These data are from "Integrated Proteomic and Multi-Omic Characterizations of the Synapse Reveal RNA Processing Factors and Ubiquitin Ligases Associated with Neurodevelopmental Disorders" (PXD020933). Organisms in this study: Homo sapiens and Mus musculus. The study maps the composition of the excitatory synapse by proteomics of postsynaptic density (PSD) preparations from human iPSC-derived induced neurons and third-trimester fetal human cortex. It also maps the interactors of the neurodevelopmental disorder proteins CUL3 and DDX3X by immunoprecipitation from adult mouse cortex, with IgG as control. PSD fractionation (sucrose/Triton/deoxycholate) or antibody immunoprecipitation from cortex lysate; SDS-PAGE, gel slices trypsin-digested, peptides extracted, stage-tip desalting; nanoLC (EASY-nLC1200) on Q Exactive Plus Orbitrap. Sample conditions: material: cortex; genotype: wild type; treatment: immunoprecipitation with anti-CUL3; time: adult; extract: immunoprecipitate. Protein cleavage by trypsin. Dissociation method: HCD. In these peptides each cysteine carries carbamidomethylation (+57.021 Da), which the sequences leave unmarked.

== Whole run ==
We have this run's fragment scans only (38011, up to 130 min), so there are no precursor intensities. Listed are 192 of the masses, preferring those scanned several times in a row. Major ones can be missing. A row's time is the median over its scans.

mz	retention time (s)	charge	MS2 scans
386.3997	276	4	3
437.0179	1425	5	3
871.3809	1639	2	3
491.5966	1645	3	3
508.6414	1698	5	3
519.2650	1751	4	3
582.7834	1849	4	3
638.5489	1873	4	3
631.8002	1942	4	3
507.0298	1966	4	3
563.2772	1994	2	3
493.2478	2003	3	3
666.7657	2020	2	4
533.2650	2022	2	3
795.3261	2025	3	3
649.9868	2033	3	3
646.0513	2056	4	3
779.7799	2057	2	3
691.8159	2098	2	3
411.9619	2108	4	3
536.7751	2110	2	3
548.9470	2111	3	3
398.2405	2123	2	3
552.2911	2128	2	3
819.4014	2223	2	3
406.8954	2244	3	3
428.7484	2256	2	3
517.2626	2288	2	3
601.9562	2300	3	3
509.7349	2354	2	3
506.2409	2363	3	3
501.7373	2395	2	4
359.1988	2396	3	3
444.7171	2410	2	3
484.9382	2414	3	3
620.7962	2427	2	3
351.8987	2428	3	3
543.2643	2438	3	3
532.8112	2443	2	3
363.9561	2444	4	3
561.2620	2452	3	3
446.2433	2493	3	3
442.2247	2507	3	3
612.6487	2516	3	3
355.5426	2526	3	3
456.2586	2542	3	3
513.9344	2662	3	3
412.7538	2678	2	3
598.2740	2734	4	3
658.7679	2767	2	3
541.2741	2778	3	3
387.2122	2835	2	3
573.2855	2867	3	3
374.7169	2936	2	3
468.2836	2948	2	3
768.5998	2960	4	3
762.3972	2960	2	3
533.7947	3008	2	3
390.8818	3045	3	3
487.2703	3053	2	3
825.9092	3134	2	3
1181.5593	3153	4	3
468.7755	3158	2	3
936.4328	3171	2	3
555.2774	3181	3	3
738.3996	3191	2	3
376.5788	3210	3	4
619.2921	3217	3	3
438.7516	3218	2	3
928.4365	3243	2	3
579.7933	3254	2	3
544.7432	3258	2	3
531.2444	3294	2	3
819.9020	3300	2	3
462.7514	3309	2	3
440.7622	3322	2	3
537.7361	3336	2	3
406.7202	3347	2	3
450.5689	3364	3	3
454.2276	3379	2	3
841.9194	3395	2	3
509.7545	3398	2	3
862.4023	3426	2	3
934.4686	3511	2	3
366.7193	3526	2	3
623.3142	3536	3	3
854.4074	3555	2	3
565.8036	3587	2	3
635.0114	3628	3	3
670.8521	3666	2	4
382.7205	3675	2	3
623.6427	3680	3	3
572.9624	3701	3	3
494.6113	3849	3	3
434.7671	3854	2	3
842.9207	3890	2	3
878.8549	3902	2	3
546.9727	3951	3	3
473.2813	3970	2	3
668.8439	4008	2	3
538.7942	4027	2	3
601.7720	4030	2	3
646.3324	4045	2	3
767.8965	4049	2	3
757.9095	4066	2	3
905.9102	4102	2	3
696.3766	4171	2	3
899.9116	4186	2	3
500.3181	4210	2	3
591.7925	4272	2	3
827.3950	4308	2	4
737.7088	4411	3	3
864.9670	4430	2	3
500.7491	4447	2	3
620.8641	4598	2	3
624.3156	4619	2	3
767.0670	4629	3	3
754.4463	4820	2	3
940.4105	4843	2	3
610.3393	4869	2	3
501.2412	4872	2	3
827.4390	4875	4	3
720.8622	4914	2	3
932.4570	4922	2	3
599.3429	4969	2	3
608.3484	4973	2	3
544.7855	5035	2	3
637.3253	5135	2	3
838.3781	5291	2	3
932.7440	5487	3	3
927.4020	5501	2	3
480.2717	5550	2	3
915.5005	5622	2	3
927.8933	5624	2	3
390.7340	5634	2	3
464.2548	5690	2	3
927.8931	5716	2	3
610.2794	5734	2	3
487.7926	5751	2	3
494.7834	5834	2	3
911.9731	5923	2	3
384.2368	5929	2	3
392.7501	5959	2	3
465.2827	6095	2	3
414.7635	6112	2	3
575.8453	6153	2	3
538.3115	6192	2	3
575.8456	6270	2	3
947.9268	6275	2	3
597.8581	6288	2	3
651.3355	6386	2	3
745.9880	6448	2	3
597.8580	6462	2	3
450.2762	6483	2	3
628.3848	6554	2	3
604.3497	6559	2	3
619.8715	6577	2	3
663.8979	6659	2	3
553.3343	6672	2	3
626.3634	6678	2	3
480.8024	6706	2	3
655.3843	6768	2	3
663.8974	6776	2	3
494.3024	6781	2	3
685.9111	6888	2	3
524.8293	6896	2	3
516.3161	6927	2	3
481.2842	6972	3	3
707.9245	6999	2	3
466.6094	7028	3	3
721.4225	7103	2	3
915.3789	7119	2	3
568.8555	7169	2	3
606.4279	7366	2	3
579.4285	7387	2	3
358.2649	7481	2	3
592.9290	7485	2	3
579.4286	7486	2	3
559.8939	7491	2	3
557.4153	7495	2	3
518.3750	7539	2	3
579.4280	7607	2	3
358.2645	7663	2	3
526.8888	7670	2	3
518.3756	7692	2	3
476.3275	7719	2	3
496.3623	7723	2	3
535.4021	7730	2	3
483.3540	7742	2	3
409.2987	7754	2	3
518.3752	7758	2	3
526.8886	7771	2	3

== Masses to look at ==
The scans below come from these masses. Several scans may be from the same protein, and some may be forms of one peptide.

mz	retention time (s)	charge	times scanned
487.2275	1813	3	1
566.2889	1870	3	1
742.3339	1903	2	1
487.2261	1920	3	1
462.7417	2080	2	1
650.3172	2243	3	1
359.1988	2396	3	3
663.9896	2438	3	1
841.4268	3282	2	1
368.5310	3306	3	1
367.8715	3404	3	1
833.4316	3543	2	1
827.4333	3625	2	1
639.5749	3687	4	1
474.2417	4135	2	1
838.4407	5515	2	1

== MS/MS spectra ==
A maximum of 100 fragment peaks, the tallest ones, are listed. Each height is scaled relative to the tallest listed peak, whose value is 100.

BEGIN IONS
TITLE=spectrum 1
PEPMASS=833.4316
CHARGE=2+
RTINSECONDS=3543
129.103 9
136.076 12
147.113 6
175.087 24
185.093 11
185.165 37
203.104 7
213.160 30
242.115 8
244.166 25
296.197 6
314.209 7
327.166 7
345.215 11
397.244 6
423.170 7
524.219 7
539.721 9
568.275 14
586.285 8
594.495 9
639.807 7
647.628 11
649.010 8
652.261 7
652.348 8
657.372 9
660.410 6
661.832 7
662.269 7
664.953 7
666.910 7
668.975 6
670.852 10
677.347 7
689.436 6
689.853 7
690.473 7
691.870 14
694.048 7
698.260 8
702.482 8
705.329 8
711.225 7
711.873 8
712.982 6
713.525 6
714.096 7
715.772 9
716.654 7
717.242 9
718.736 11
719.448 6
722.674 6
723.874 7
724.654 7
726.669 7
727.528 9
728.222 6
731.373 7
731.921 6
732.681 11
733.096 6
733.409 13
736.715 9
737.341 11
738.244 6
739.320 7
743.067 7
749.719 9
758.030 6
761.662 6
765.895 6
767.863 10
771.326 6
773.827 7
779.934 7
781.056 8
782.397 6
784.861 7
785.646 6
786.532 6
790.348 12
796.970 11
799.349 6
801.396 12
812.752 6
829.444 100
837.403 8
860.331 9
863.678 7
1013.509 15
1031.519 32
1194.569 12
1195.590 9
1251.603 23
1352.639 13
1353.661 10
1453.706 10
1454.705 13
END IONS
Best hit: VLTTGYW[+15.9949]PTQSATPK
Probability: 90%
Protein: Cullin-3 (Cul3, Q9JLV5)
Interpreted peaks:
  147.113 y1
  244.166 y2
  345.215 y3
  829.444 y8
  1031.519 y9
  1251.603 y11
  1352.639 y12
  1453.706 y13
  213.160 b2
  314.209 b3
  129.103 y1-H2O
  1013.509 y9-H2O
  296.197 b3-H2O
  397.244 b4-H2O
  185.165 a2
  327.166 int PTQ
  423.170 int GYW[+15.9949]
  586.285 int PTQSAT
  136.076 immonium Y
  1454.705 y13 13C

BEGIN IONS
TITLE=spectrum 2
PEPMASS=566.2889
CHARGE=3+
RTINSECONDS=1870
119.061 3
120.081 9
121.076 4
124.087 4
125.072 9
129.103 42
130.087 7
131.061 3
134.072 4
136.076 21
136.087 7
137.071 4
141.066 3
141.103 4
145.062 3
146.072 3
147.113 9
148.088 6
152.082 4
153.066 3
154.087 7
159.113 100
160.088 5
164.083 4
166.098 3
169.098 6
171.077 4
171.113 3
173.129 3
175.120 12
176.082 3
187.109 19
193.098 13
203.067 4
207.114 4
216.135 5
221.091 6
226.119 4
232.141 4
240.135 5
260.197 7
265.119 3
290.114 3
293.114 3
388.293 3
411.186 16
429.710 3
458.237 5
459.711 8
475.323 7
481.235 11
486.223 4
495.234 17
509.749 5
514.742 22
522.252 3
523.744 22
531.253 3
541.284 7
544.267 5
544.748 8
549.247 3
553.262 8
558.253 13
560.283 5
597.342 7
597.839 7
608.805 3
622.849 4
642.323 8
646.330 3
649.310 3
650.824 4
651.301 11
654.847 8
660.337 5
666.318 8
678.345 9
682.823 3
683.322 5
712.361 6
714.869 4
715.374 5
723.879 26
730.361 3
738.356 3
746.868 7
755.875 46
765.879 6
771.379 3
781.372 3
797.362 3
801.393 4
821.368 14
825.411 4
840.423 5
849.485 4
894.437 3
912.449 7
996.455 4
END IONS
Best hit: SVSDDSEKNM[+15.9949]ISKLK
Probability: 99%
Protein: Cullin-3 (Cul3, Q9JLV5)
Interpreted peaks:
  147.113 y1
  260.197 y2
  388.293 y3
  475.323 y4
  849.485 y7
  654.847 y11²⁺
  712.361 y12²⁺
  755.875 y13²⁺
  187.109 b2
  129.103 y1-H2O
  130.087 y1-NH3
  622.849 y11-CH4SO²⁺
  646.330 y11-NH3²⁺
  723.879 y13-CH4SO²⁺
  746.868 y13-H2O²⁺
  169.098 b2-H2O
  159.113 a2
  560.283 precursor-H2O³⁺

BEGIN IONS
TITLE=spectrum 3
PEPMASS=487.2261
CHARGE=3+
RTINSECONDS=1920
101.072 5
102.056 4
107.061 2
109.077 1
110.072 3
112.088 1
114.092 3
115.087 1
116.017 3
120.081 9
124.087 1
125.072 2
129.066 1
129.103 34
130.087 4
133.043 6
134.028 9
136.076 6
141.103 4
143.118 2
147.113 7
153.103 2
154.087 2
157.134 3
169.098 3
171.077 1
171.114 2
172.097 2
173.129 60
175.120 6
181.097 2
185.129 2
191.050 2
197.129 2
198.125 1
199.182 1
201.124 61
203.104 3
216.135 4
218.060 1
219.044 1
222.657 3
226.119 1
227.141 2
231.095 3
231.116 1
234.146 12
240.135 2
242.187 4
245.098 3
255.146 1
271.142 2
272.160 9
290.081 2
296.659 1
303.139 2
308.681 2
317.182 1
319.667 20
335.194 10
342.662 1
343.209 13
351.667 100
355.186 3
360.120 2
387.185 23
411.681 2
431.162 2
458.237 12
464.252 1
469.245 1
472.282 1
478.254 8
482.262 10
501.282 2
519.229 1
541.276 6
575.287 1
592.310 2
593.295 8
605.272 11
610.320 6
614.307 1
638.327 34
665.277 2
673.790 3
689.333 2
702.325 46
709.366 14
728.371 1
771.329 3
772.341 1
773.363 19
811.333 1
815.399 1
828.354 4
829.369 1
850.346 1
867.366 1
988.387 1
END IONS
Best hit: LKTECGCQ[+0.9840]FTSK
Probability: 40%
Protein: Cullin-3 (Cul3, Q9JLV5), if the peptide is right
Interpreted peaks:
  147.113 y1
  234.146 y2
  335.194 y3
  482.262 y4
  771.329 y6
  828.354 y7
  988.387 y8
  673.790 y11²⁺
  242.187 b2
  472.282 b4
  689.333 b6
  129.103 y1-H2O
  130.087 y1-NH3
  216.135 y2-H2O
  317.182 y3-H2O
  464.252 y4-H2O
  593.295 y5-H2O
  811.333 y7-NH3
  665.277 y11-NH3²⁺
  614.307 b5-H2O
  102.056 immonium E
  120.081 immonium F
  133.043 immonium C(cam)

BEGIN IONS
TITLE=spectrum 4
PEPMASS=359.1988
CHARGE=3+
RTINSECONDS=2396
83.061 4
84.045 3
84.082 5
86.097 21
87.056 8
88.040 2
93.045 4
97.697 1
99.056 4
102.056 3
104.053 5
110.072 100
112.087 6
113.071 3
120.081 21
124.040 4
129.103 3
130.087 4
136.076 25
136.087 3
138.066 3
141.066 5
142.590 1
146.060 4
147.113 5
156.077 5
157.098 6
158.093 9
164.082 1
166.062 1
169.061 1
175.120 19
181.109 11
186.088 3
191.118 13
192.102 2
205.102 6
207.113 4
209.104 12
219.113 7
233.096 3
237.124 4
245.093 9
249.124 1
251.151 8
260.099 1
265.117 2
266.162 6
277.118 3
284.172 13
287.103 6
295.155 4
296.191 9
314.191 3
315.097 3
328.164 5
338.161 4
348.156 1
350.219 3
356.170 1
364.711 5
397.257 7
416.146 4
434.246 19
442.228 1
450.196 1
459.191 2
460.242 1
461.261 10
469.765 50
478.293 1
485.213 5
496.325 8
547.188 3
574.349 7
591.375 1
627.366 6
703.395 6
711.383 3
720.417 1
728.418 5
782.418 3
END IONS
Best hit: HAFEIFRR
Probability: 99%
Protein: Cullin-3 (Cul3, Q9JLV5)
Interpreted peaks:
  175.120 y1
  478.293 y3
  591.375 y4
  296.191 y4²⁺
  720.417 y5
  434.246 y6²⁺
  469.765 y7²⁺
  209.104 b2
  356.170 b3
  485.213 b4
  158.093 y1-NH3
  314.191 y2-NH3
  461.261 y3-NH3
  574.349 y4-NH3
  703.395 y5-NH3
  338.161 b3-H2O
  181.109 a2
  191.118 int AF-CO
  219.113 int AF
  249.124 int FE-CO
  277.118 int FE
  348.156 int AFE
  84.045 immonium E-H2O
  86.097 immonium L/I
  102.056 immonium E
  110.072 immonium H
  112.087 immonium R-NH3
  120.081 immonium F
Probable co-eluting peptide: NAYTMVLHK, charge 3, m/z 359.52; its peaks: y1 147.113, b2 186.088, y2 284.172, y3 397.257, b4 450.196, y4 496.325, y5 627.366, y6 728.418

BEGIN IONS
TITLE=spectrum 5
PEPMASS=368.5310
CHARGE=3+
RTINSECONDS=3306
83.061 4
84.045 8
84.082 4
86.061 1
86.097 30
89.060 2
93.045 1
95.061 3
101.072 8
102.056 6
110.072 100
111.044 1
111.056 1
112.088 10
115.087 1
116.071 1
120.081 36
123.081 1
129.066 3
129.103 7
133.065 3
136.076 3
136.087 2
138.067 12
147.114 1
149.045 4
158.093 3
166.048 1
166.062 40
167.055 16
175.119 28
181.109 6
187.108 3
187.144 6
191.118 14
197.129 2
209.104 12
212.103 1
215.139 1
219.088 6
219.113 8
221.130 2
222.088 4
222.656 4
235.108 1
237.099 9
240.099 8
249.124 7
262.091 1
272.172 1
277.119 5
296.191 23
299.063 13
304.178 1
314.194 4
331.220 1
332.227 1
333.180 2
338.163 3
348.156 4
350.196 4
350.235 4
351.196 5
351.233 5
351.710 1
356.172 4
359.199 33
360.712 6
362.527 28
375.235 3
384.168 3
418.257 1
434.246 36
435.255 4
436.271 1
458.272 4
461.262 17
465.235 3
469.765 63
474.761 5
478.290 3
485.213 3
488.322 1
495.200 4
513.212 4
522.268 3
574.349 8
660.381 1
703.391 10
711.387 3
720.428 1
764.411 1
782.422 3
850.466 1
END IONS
Compared with scan 4, the neutral mass is about 28.00 Da heavier. Shared peaks include scan 4's y1, y3, y4²⁺, y6²⁺ and y7²⁺. Moved by the same mass: scan 4's b2 to 237.099, b3 to 384.168, b4 to 513.212.
Best hit: [+27.9949]-HAFEIFRR
Probability: 90%
Protein: Cullin-3 (Cul3, Q9JLV5)
Interpreted peaks:
  175.119 y1
  331.220 y2
  478.290 y3
  296.191 y4²⁺
  360.712 y5²⁺
  434.246 y6²⁺
  469.765 y7²⁺
  166.062 b1
  237.099 b2
  384.168 b3
  513.212 b4
  465.235 b7²⁺
  158.093 y1-NH3
  314.194 y2-NH3
  461.262 y3-NH3
  574.349 y4-NH3
  703.391 y5-NH3
  351.710 y5-H2O²⁺
  850.466 y6-NH3
  219.088 b2-H2O
  495.200 b4-H2O
  138.067 a1
  209.104 a2
  356.172 a3
  485.213 a4
  362.527 precursor-H2O³⁺
  191.118 int AF-CO
  219.113 int AF
  249.124 int FE-CO
  277.119 int FE
  304.178 int FR
  348.156 int AFE
  84.045 immonium E-H2O
  86.097 immonium L/I
  102.056 immonium E
  110.072 immonium H
  112.088 immonium R-NH3
  120.081 immonium F

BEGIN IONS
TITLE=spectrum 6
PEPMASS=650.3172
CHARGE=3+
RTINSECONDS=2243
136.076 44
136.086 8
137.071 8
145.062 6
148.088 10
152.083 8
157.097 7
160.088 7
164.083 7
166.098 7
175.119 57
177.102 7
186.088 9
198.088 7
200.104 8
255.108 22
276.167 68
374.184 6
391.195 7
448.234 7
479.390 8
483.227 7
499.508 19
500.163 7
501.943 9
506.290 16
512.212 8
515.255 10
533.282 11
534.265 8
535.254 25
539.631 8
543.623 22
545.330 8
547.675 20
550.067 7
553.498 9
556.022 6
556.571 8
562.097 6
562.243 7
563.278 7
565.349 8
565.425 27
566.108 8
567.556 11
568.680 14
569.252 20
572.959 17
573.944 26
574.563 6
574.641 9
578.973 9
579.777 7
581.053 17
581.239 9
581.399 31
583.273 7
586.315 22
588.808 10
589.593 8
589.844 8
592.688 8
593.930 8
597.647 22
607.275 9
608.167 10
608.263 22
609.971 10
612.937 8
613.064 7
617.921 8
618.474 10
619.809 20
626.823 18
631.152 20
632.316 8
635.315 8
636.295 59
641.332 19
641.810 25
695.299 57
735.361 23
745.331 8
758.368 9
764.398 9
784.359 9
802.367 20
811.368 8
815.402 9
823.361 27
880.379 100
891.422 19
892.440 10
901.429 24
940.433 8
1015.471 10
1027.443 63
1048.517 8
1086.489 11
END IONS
Best hit: KEDGSEVGVGGAQVTGSN[+0.9840]TR
Probability: 99%
Protein: Cullin-3 (Cul3, Q9JLV5)
Interpreted peaks:
  175.119 y1
  276.167 y2
  391.195 y3
  535.254 y5
  636.295 y6
  735.361 y7
  1048.517 y11
  745.331 b7
  802.367 b8
  901.429 b9
  1015.471 b11
  1086.489 b12
  784.359 b8-H2O
  940.433 b10-H2O
  186.088 int GGA

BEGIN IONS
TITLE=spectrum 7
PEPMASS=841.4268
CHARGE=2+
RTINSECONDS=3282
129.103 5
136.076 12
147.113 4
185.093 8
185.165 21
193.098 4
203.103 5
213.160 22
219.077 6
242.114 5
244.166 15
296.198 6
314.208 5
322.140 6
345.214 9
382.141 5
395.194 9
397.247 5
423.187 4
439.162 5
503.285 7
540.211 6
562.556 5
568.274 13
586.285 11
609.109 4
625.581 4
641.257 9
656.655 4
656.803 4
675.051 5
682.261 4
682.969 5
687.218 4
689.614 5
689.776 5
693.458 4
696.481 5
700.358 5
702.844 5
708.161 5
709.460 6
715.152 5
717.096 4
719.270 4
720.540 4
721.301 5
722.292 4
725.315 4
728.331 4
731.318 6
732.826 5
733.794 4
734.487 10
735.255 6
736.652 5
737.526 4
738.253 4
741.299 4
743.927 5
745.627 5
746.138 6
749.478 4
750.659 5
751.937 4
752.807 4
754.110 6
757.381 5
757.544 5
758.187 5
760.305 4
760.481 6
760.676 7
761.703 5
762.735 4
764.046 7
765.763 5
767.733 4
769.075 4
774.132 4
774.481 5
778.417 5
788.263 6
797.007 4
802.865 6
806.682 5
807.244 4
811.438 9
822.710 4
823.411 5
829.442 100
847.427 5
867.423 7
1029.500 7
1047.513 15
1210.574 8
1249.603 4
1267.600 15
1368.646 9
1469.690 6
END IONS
Relative to scan 1, the neutral mass is about 15.99 Da heavier. Shared peaks include scan 1's b2, b3, y1, y2, y3 and y8. Shifted by that mass: scan 1's y9 to 1047.513, y11 to 1267.600, y12 to 1368.646, y13 to 1469.690.
Best hit: VLTTGYW[+31.9898]PTQSATPK
Probability: 90%
Protein: Cullin-3 (Cul3, Q9JLV5)
Interpreted peaks:
  147.113 y1
  244.166 y2
  345.214 y3
  503.285 y5
  829.442 y8
  1047.513 y9
  1210.574 y10
  1267.600 y11
  1368.646 y12
  1469.690 y13
  213.160 b2
  314.208 b3
  129.103 y1-H2O
  811.438 y8-H2O
  1029.500 y9-H2O
  296.198 b3-H2O
  397.247 b4-H2O
  185.165 a2
  322.140 int TGY
  423.187 int TTGY
  439.162 int GYW[+31.9898]
  540.211 int TGYW[+31.9898]
  586.285 int PTQSAT
  136.076 immonium Y

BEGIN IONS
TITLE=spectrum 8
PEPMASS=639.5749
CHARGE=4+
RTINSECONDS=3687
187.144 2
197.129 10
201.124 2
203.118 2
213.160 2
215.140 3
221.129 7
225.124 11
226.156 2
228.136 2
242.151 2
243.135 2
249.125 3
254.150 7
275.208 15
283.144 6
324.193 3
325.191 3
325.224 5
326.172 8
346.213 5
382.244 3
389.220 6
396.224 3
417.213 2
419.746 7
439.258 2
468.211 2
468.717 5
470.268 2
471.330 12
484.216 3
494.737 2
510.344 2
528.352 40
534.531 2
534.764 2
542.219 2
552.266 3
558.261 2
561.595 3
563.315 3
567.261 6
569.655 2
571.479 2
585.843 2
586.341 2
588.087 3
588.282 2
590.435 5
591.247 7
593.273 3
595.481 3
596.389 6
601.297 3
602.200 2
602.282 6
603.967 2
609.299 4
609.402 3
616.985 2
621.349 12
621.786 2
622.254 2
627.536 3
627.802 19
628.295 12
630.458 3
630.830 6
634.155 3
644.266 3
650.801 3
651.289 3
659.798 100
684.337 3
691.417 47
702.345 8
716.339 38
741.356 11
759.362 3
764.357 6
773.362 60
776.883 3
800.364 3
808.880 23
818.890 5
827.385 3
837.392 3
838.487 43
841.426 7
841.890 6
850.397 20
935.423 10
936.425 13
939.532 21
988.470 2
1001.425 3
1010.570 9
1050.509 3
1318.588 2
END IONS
Best hit: [-17.0265]-QLTLQHHM[+15.9949]GSADLNATFYGPVKK
Probability: 99%
Protein: Cullin-3 (Cul3, Q9JLV5)
Interpreted peaks:
  275.208 y2
  471.330 y4
  528.352 y5
  691.417 y6
  346.213 y6²⁺
  838.487 y7
  419.746 y7²⁺
  939.532 y8
  470.268 y8²⁺
  1010.570 y9
  225.124 b2
  326.172 b3
  439.258 b4
  841.426 b7
  988.470 b8
  494.737 b8²⁺
  602.282 b11²⁺
  1318.588 b12
  659.798 b12²⁺
  716.339 b13²⁺
  773.362 b14²⁺
  808.880 b15²⁺
  1050.509 y19-NH3²⁺
  593.273 b11-H2O²⁺
  651.289 b12-NH3²⁺
  764.357 b14-H2O²⁺
  800.364 b15-NH3²⁺
  850.397 b16-H2O²⁺
  197.129 a2
  187.144 int LT-CO
  215.140 int LT
  221.129 int TF-CO
  228.136 int LN
  242.151 int LQ
  249.125 int TF
  254.150 int GPV
  325.224 int PVK
  382.244 int GPVK
  417.213 int YGPV

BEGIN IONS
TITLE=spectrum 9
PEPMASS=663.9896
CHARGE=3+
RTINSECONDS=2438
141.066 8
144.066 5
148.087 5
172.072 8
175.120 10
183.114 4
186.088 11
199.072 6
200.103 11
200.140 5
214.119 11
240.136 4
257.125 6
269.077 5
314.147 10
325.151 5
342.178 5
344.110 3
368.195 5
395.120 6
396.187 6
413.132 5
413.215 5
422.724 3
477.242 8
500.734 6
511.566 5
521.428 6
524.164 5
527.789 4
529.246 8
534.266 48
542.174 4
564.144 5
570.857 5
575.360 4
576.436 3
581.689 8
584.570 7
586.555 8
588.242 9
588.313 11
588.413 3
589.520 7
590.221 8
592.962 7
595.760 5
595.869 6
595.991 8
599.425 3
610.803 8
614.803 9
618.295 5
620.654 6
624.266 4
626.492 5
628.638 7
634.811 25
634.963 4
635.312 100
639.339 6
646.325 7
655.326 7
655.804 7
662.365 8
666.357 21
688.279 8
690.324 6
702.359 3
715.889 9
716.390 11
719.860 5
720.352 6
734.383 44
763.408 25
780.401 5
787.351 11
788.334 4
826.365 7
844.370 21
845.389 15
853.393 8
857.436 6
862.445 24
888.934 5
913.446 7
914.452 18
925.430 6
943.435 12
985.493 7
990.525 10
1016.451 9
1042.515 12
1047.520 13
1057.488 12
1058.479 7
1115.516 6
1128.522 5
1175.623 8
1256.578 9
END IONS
Best hit: unidentified

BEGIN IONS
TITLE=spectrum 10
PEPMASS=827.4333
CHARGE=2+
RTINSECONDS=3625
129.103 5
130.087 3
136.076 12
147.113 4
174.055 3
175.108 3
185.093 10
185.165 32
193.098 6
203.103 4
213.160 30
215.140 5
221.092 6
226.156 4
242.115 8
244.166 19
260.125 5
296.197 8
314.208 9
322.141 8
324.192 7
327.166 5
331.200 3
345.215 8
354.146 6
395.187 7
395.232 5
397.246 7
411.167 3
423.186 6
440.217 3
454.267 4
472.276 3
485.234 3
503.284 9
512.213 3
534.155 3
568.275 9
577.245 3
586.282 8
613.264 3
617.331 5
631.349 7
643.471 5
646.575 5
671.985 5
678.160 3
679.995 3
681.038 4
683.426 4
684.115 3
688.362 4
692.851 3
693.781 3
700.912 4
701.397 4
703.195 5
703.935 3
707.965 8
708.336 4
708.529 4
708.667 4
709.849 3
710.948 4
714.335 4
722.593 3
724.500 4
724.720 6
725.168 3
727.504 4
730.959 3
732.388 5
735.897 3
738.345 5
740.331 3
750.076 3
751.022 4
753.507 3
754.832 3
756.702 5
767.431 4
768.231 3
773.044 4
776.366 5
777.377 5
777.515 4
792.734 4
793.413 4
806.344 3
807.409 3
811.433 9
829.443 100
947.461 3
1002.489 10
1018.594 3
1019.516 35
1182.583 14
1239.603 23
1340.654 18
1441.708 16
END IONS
Against scan 1, the neutral mass is about 12.00 Da lighter. Shared peaks include scan 1's b2, b3, y1, y2, y3 and y8. Shifted by that mass: scan 1's y9 to 1019.516, y11 to 1239.603, y12 to 1340.654, y13 to 1441.708.
Best hit: VLTTGYW[+3.9949]PTQSATPK
Probability: 90%
Protein: Cullin-3 (Cul3, Q9JLV5)
Interpreted peaks:
  147.113 y1
  244.166 y2
  345.215 y3
  503.284 y5
  631.349 y6
  732.388 y7
  829.443 y8
  1019.516 y9
  1182.583 y10
  1239.603 y11
  1340.654 y12
  1441.708 y13
  213.160 b2
  314.208 b3
  472.276 b5
  129.103 y1-H2O
  130.087 y1-NH3
  226.156 y2-H2O
  811.433 y8-H2O
  1002.489 y9-NH3
  296.197 b3-H2O
  397.246 b4-H2O
  454.267 b5-H2O
  617.331 b6-H2O
  807.409 b7-H2O
  185.165 a2
  175.108 int TT-CO
  185.093 int TT-H2O
  193.098 int GY-CO
  203.103 int TT
  215.140 int LT
  221.092 int GY
  242.115 int TTG-H2O
  260.125 int TTG
  322.141 int TGY
  327.166 int PTQ
  354.146 int YW[+3.9949]
  411.167 int GYW[+3.9949]
  423.186 int TTGY
  485.234 int PTQSA
  512.213 int TGYW[+3.9949]
  586.282 int PTQSAT
  136.076 immonium Y

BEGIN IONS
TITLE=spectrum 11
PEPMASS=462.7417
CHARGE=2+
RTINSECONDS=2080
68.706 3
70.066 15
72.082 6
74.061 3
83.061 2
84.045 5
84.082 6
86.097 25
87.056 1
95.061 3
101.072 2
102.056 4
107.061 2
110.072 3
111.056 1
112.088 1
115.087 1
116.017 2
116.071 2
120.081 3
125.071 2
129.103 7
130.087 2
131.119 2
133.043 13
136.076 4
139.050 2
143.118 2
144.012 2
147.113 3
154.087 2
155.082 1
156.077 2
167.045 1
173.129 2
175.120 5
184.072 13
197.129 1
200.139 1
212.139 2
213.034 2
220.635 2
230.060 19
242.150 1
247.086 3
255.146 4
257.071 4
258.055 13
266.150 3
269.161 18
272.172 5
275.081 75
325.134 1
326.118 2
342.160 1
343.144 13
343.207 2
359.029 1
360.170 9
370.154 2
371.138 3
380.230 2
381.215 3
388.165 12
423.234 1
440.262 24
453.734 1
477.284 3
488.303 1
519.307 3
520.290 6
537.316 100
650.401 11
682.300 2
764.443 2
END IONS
Best hit: CNIPPAPR
Probability: 99%
Protein: Cullin-3 (Cul3, Q9JLV5)
Interpreted peaks:
  175.120 y1
  272.172 y2
  343.207 y3
  440.262 y4
  220.635 y4²⁺
  537.316 y5
  269.161 y5²⁺
  650.401 y6
  764.443 y7
  275.081 b2
  388.165 b3
  255.146 y2-NH3
  423.234 y4-NH3
  520.290 y5-NH3
  257.071 b2-H2O
  258.055 b2-NH3
  370.154 b3-H2O
  371.138 b3-NH3
  133.043 a1
  247.086 a2
  360.170 a3
  453.734 precursor-H2O²⁺
  266.150 int PPA
  70.066 immonium P
  86.097 immonium L/I
  87.056 immonium N
  112.088 immonium R-NH3

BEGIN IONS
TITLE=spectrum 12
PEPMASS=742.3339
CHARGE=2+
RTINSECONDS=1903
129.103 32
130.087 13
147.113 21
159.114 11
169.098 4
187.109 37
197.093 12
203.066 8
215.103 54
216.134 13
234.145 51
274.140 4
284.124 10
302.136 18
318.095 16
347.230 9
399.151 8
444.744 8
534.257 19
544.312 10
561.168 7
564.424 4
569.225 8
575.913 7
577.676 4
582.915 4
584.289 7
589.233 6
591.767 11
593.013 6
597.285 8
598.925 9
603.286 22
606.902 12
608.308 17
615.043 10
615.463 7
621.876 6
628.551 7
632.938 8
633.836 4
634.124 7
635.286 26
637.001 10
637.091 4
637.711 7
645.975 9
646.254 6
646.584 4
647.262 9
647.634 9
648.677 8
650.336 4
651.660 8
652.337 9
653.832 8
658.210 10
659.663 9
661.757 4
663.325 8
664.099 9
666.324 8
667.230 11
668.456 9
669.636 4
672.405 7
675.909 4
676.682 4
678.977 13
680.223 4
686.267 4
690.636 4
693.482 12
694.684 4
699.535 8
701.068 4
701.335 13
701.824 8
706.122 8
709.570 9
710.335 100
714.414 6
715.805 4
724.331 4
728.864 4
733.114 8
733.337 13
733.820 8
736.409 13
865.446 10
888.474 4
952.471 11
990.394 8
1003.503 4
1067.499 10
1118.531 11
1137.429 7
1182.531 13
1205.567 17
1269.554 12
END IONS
Best hit: [+27.9949]-SVSDDSEKNM[+15.9949]ISK
Probability: 65%
Close rivals: S[+27.9949]VSDDSEKNM[+15.9949]ISK [20%]
Same sequence; the site is what is uncertain.
Protein: Cullin-3 (Cul3, Q9JLV5)
Interpreted peaks (best match):
  147.113 y1
  234.145 y2
  347.230 y3
  608.308 y5
  736.409 y6
  865.446 y7
  952.471 y8
  1067.499 y9
  534.257 y9²⁺
  1182.531 y10
  591.767 y10²⁺
  1269.554 y11
  635.286 y11²⁺
  215.103 b2
  302.136 b3
  990.394 b9
  1137.429 b10
  569.225 b10²⁺
  129.103 y1-H2O
  130.087 y1-NH3
  216.134 y2-H2O
  544.312 y5-CH4SO
  672.405 y6-CH4SO
  888.474 y8-CH4SO
  1003.503 y9-CH4SO
  1118.531 y10-CH4SO
  1205.567 y11-CH4SO
  603.286 y11-CH4SO²⁺
  197.093 b2-H2O
  284.124 b3-H2O
  399.151 b4-H2O
  187.109 a2
  274.140 a3
  710.335 precursor-CH4SO²⁺
  733.337 precursor-H2O²⁺
  733.820 precursor-NH3²⁺
  318.095 int SDD

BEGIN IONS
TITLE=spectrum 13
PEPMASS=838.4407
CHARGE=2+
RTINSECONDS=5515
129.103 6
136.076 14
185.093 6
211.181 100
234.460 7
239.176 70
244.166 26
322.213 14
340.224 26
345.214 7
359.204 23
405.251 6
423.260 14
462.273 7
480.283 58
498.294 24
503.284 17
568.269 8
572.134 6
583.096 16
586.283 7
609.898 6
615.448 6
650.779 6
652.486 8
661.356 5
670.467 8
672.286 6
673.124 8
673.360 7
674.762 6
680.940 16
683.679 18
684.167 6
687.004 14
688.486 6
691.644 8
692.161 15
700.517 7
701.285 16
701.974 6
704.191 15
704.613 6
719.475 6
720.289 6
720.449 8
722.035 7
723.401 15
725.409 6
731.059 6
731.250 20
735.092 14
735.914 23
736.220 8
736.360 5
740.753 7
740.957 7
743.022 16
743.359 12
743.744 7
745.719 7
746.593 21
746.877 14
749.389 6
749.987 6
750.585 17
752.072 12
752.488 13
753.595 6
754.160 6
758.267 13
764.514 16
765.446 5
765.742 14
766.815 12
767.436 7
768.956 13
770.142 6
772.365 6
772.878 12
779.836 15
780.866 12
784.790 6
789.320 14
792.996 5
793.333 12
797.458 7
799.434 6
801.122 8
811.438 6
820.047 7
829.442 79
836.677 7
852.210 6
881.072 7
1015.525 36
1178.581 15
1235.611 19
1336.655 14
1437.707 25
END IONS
Against scan 7, this peptide measures about 5.97 Da lighter. Shared peaks include scan 7's y2, y3, y5 and y8.
Best hit: [+26.0157]-VLTTGYWPTQSATPK
Probability: 80%
Protein: Cullin-3 (Cul3, Q9JLV5), if the peptide is right
Interpreted peaks:
  244.166 y2
  345.214 y3
  503.284 y5
  829.442 y8
  1015.525 y9
  1178.581 y10
  1235.611 y11
  1336.655 y12
  1437.707 y13
  239.176 b2
  340.224 b3
  498.294 b5
  661.356 b6
  129.103 y1-H2O
  811.438 y8-H2O
  322.213 b3-H2O
  423.260 b4-H2O
  480.283 b5-H2O
  211.181 a2
  586.283 int PTQSAT
  136.076 immonium Y

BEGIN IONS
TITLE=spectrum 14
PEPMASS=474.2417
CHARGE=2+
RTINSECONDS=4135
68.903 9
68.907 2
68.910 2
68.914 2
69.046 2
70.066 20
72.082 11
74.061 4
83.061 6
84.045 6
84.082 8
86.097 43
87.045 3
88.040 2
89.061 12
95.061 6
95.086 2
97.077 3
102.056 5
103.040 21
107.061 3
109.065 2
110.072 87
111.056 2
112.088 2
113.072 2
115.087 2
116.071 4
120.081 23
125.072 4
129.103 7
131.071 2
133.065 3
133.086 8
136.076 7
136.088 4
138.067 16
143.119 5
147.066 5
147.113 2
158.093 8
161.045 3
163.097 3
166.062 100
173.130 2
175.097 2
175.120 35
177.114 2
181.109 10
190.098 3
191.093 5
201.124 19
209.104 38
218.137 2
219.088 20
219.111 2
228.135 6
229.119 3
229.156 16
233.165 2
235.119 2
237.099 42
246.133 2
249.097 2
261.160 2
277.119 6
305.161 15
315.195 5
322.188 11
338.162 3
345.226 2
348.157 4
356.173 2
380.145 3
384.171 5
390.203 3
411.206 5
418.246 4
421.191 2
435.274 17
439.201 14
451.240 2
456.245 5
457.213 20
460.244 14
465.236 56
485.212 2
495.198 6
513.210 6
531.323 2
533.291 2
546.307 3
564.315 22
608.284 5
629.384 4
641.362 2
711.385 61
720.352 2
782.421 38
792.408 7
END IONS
Against scan 5, the neutral mass is about 156.10 Da lighter. Shared peaks include scan 5's b1, b2, b3, b4 and y1. Shifted by that mass: that scan's y3 to 322.188 (y2 here).
Best hit: [+27.9949]-HAFEIFR
Probability: 90%
Protein: Cullin-3 (Cul3, Q9JLV5)
Interpreted peaks:
  175.120 y1
  322.188 y2
  435.274 y3
  564.315 y4
  711.385 y5
  782.421 y6
  166.062 b1
  237.099 b2
  384.171 b3
  513.210 b4
  158.093 y1-NH3
  305.161 y2-NH3
  418.246 y3-NH3
  546.307 y4-H2O
  219.088 b2-H2O
  495.198 b4-H2O
  608.284 b5-H2O
  138.067 a1
  209.104 a2
  356.173 a3
  485.212 a4
  465.236 precursor-H2O²⁺
  233.165 int IF-CO
  261.160 int IF
  277.119 int FE
  348.157 int AFE
  390.203 int FEI
  84.045 immonium E-H2O
  86.097 immonium L/I
  102.056 immonium E
  110.072 immonium H
  112.088 immonium R-NH3
  120.081 immonium F

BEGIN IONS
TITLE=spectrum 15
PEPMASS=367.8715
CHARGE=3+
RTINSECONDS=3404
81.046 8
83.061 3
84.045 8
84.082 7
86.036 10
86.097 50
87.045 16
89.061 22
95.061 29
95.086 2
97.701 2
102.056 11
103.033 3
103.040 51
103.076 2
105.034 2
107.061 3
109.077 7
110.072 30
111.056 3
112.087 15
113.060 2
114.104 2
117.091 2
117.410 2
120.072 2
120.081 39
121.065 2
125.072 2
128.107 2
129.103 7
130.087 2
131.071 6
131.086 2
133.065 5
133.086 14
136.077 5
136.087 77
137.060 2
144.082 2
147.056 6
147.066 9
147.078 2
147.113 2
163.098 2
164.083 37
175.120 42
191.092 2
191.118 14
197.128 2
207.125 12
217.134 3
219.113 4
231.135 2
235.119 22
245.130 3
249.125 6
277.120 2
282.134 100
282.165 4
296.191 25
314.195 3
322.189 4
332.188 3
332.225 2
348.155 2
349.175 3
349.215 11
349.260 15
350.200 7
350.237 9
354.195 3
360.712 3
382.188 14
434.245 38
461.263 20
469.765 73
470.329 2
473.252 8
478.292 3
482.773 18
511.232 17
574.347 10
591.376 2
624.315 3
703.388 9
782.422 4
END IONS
Compared with scan 4, the neutral mass is about 26.02 Da heavier. Recurring here: scan 4's y1, y3, y4, y4²⁺, y6²⁺ and y7²⁺. Moved by the same mass: scan 4's b2 to 235.119, b3 to 382.188, b4 to 511.232.
Best hit: [+26.0157]-HAFEIFRR
Probability: 85%
Protein: Cullin-3 (Cul3, Q9JLV5)
Interpreted peaks:
  175.120 y1
  478.292 y3
  591.376 y4
  296.191 y4²⁺
  360.712 y5²⁺
  434.245 y6²⁺
  469.765 y7²⁺
  164.083 b1
  235.119 b2
  382.188 b3
  511.232 b4
  624.315 b5
  314.195 y2-NH3
  461.263 y3-NH3
  231.135 y3-NH3²⁺
  574.347 y4-NH3
  703.388 y5-NH3
  136.087 a1
  207.125 a2
  354.195 a3
  191.118 int AF-CO
  219.113 int AF
  249.125 int FE-CO
  277.120 int FE
  348.155 int AFE
  84.045 immonium E-H2O
  86.097 immonium L/I
  102.056 immonium E
  110.072 immonium H
  112.087 immonium R-NH3
  120.081 immonium F

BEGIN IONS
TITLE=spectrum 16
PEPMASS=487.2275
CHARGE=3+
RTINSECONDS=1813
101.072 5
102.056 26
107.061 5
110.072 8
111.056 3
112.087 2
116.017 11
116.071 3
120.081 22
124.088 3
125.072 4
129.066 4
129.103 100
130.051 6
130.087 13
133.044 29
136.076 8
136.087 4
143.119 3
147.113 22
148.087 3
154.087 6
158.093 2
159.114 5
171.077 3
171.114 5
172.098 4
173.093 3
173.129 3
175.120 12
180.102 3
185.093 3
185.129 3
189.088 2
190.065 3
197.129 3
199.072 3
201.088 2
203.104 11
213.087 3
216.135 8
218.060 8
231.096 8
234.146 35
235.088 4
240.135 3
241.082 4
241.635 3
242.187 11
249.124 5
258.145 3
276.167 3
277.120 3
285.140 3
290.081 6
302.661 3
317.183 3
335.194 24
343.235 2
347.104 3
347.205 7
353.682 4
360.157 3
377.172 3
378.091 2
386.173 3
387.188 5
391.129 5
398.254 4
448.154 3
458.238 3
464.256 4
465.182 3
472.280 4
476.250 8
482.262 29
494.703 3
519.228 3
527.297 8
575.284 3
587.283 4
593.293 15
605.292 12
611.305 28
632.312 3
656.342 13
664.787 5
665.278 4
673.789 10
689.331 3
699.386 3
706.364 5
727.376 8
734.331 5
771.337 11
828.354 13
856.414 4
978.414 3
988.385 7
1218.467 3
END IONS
Best hit: LKTECGCQ[+0.9840]FTSK
Probability: 99%
Protein: Cullin-3 (Cul3, Q9JLV5)
Interpreted peaks:
  147.113 y1
  234.146 y2
  335.194 y3
  482.262 y4
  241.635 y4²⁺
  611.305 y5
  771.337 y6
  386.173 y6²⁺
  828.354 y7
  988.385 y8
  494.703 y8²⁺
  1218.467 y10
  673.789 y11²⁺
  242.187 b2
  343.235 b3
  472.280 b4
  632.312 b5
  689.331 b6
  978.414 b8
  129.103 y1-H2O
  130.087 y1-NH3
  216.135 y2-H2O
  317.183 y3-H2O
  464.256 y4-H2O
  593.293 y5-H2O
  377.172 y6-H2O²⁺
  664.787 y11-H2O²⁺
  665.278 y11-NH3²⁺
  347.104 int ECG
  378.091 int CGC
  391.129 int TEC
  448.154 int TECG
  519.228 int KTEC
  102.056 immonium E
  120.081 immonium F
  133.044 immonium C(cam)

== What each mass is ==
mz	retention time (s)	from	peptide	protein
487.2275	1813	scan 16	LKTECGCQ[+0.9840]FTSK	Cul3
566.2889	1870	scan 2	SVSDDSEKNM[+15.9949]ISKLK	Cul3
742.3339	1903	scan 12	[+27.9949]-SVSDDSEKNM[+15.9949]ISK (site uncertain)	Cul3
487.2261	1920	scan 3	LKTECGCQ[+0.9840]FTSK (only a guess)	Cul3, if the peptide is right
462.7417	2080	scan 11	CNIPPAPR	Cul3
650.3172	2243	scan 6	KEDGSEVGVGGAQVTGSN[+0.9840]TR	Cul3
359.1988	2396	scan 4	HAFEIFRR	Cul3
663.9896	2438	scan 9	no label	-
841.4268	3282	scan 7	VLTTGYW[+31.9898]PTQSATPK	Cul3
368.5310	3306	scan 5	[+27.9949]-HAFEIFRR	Cul3
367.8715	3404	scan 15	[+26.0157]-HAFEIFRR	Cul3
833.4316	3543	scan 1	VLTTGYW[+15.9949]PTQSATPK	Cul3
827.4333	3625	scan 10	VLTTGYW[+3.9949]PTQSATPK	Cul3
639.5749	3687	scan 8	[-17.0265]-QLTLQHHM[+15.9949]GSADLNATFYGPVKK	Cul3
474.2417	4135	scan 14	[+27.9949]-HAFEIFR	Cul3
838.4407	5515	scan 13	[+26.0157]-VLTTGYWPTQSATPK (uncertain)	Cul3, if the peptide is right

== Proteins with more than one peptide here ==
- Scans 1, 2, 4, 5, 6, 7, 8, 10, 11, 12, 14, 15 and 16: 9 peptides of Cullin-3 (Cul3, Q9JLV5). These scans cover residues 445-469, 507-537 and 547-588 of its 768 residues. Scans 3 and 13 may belong here too.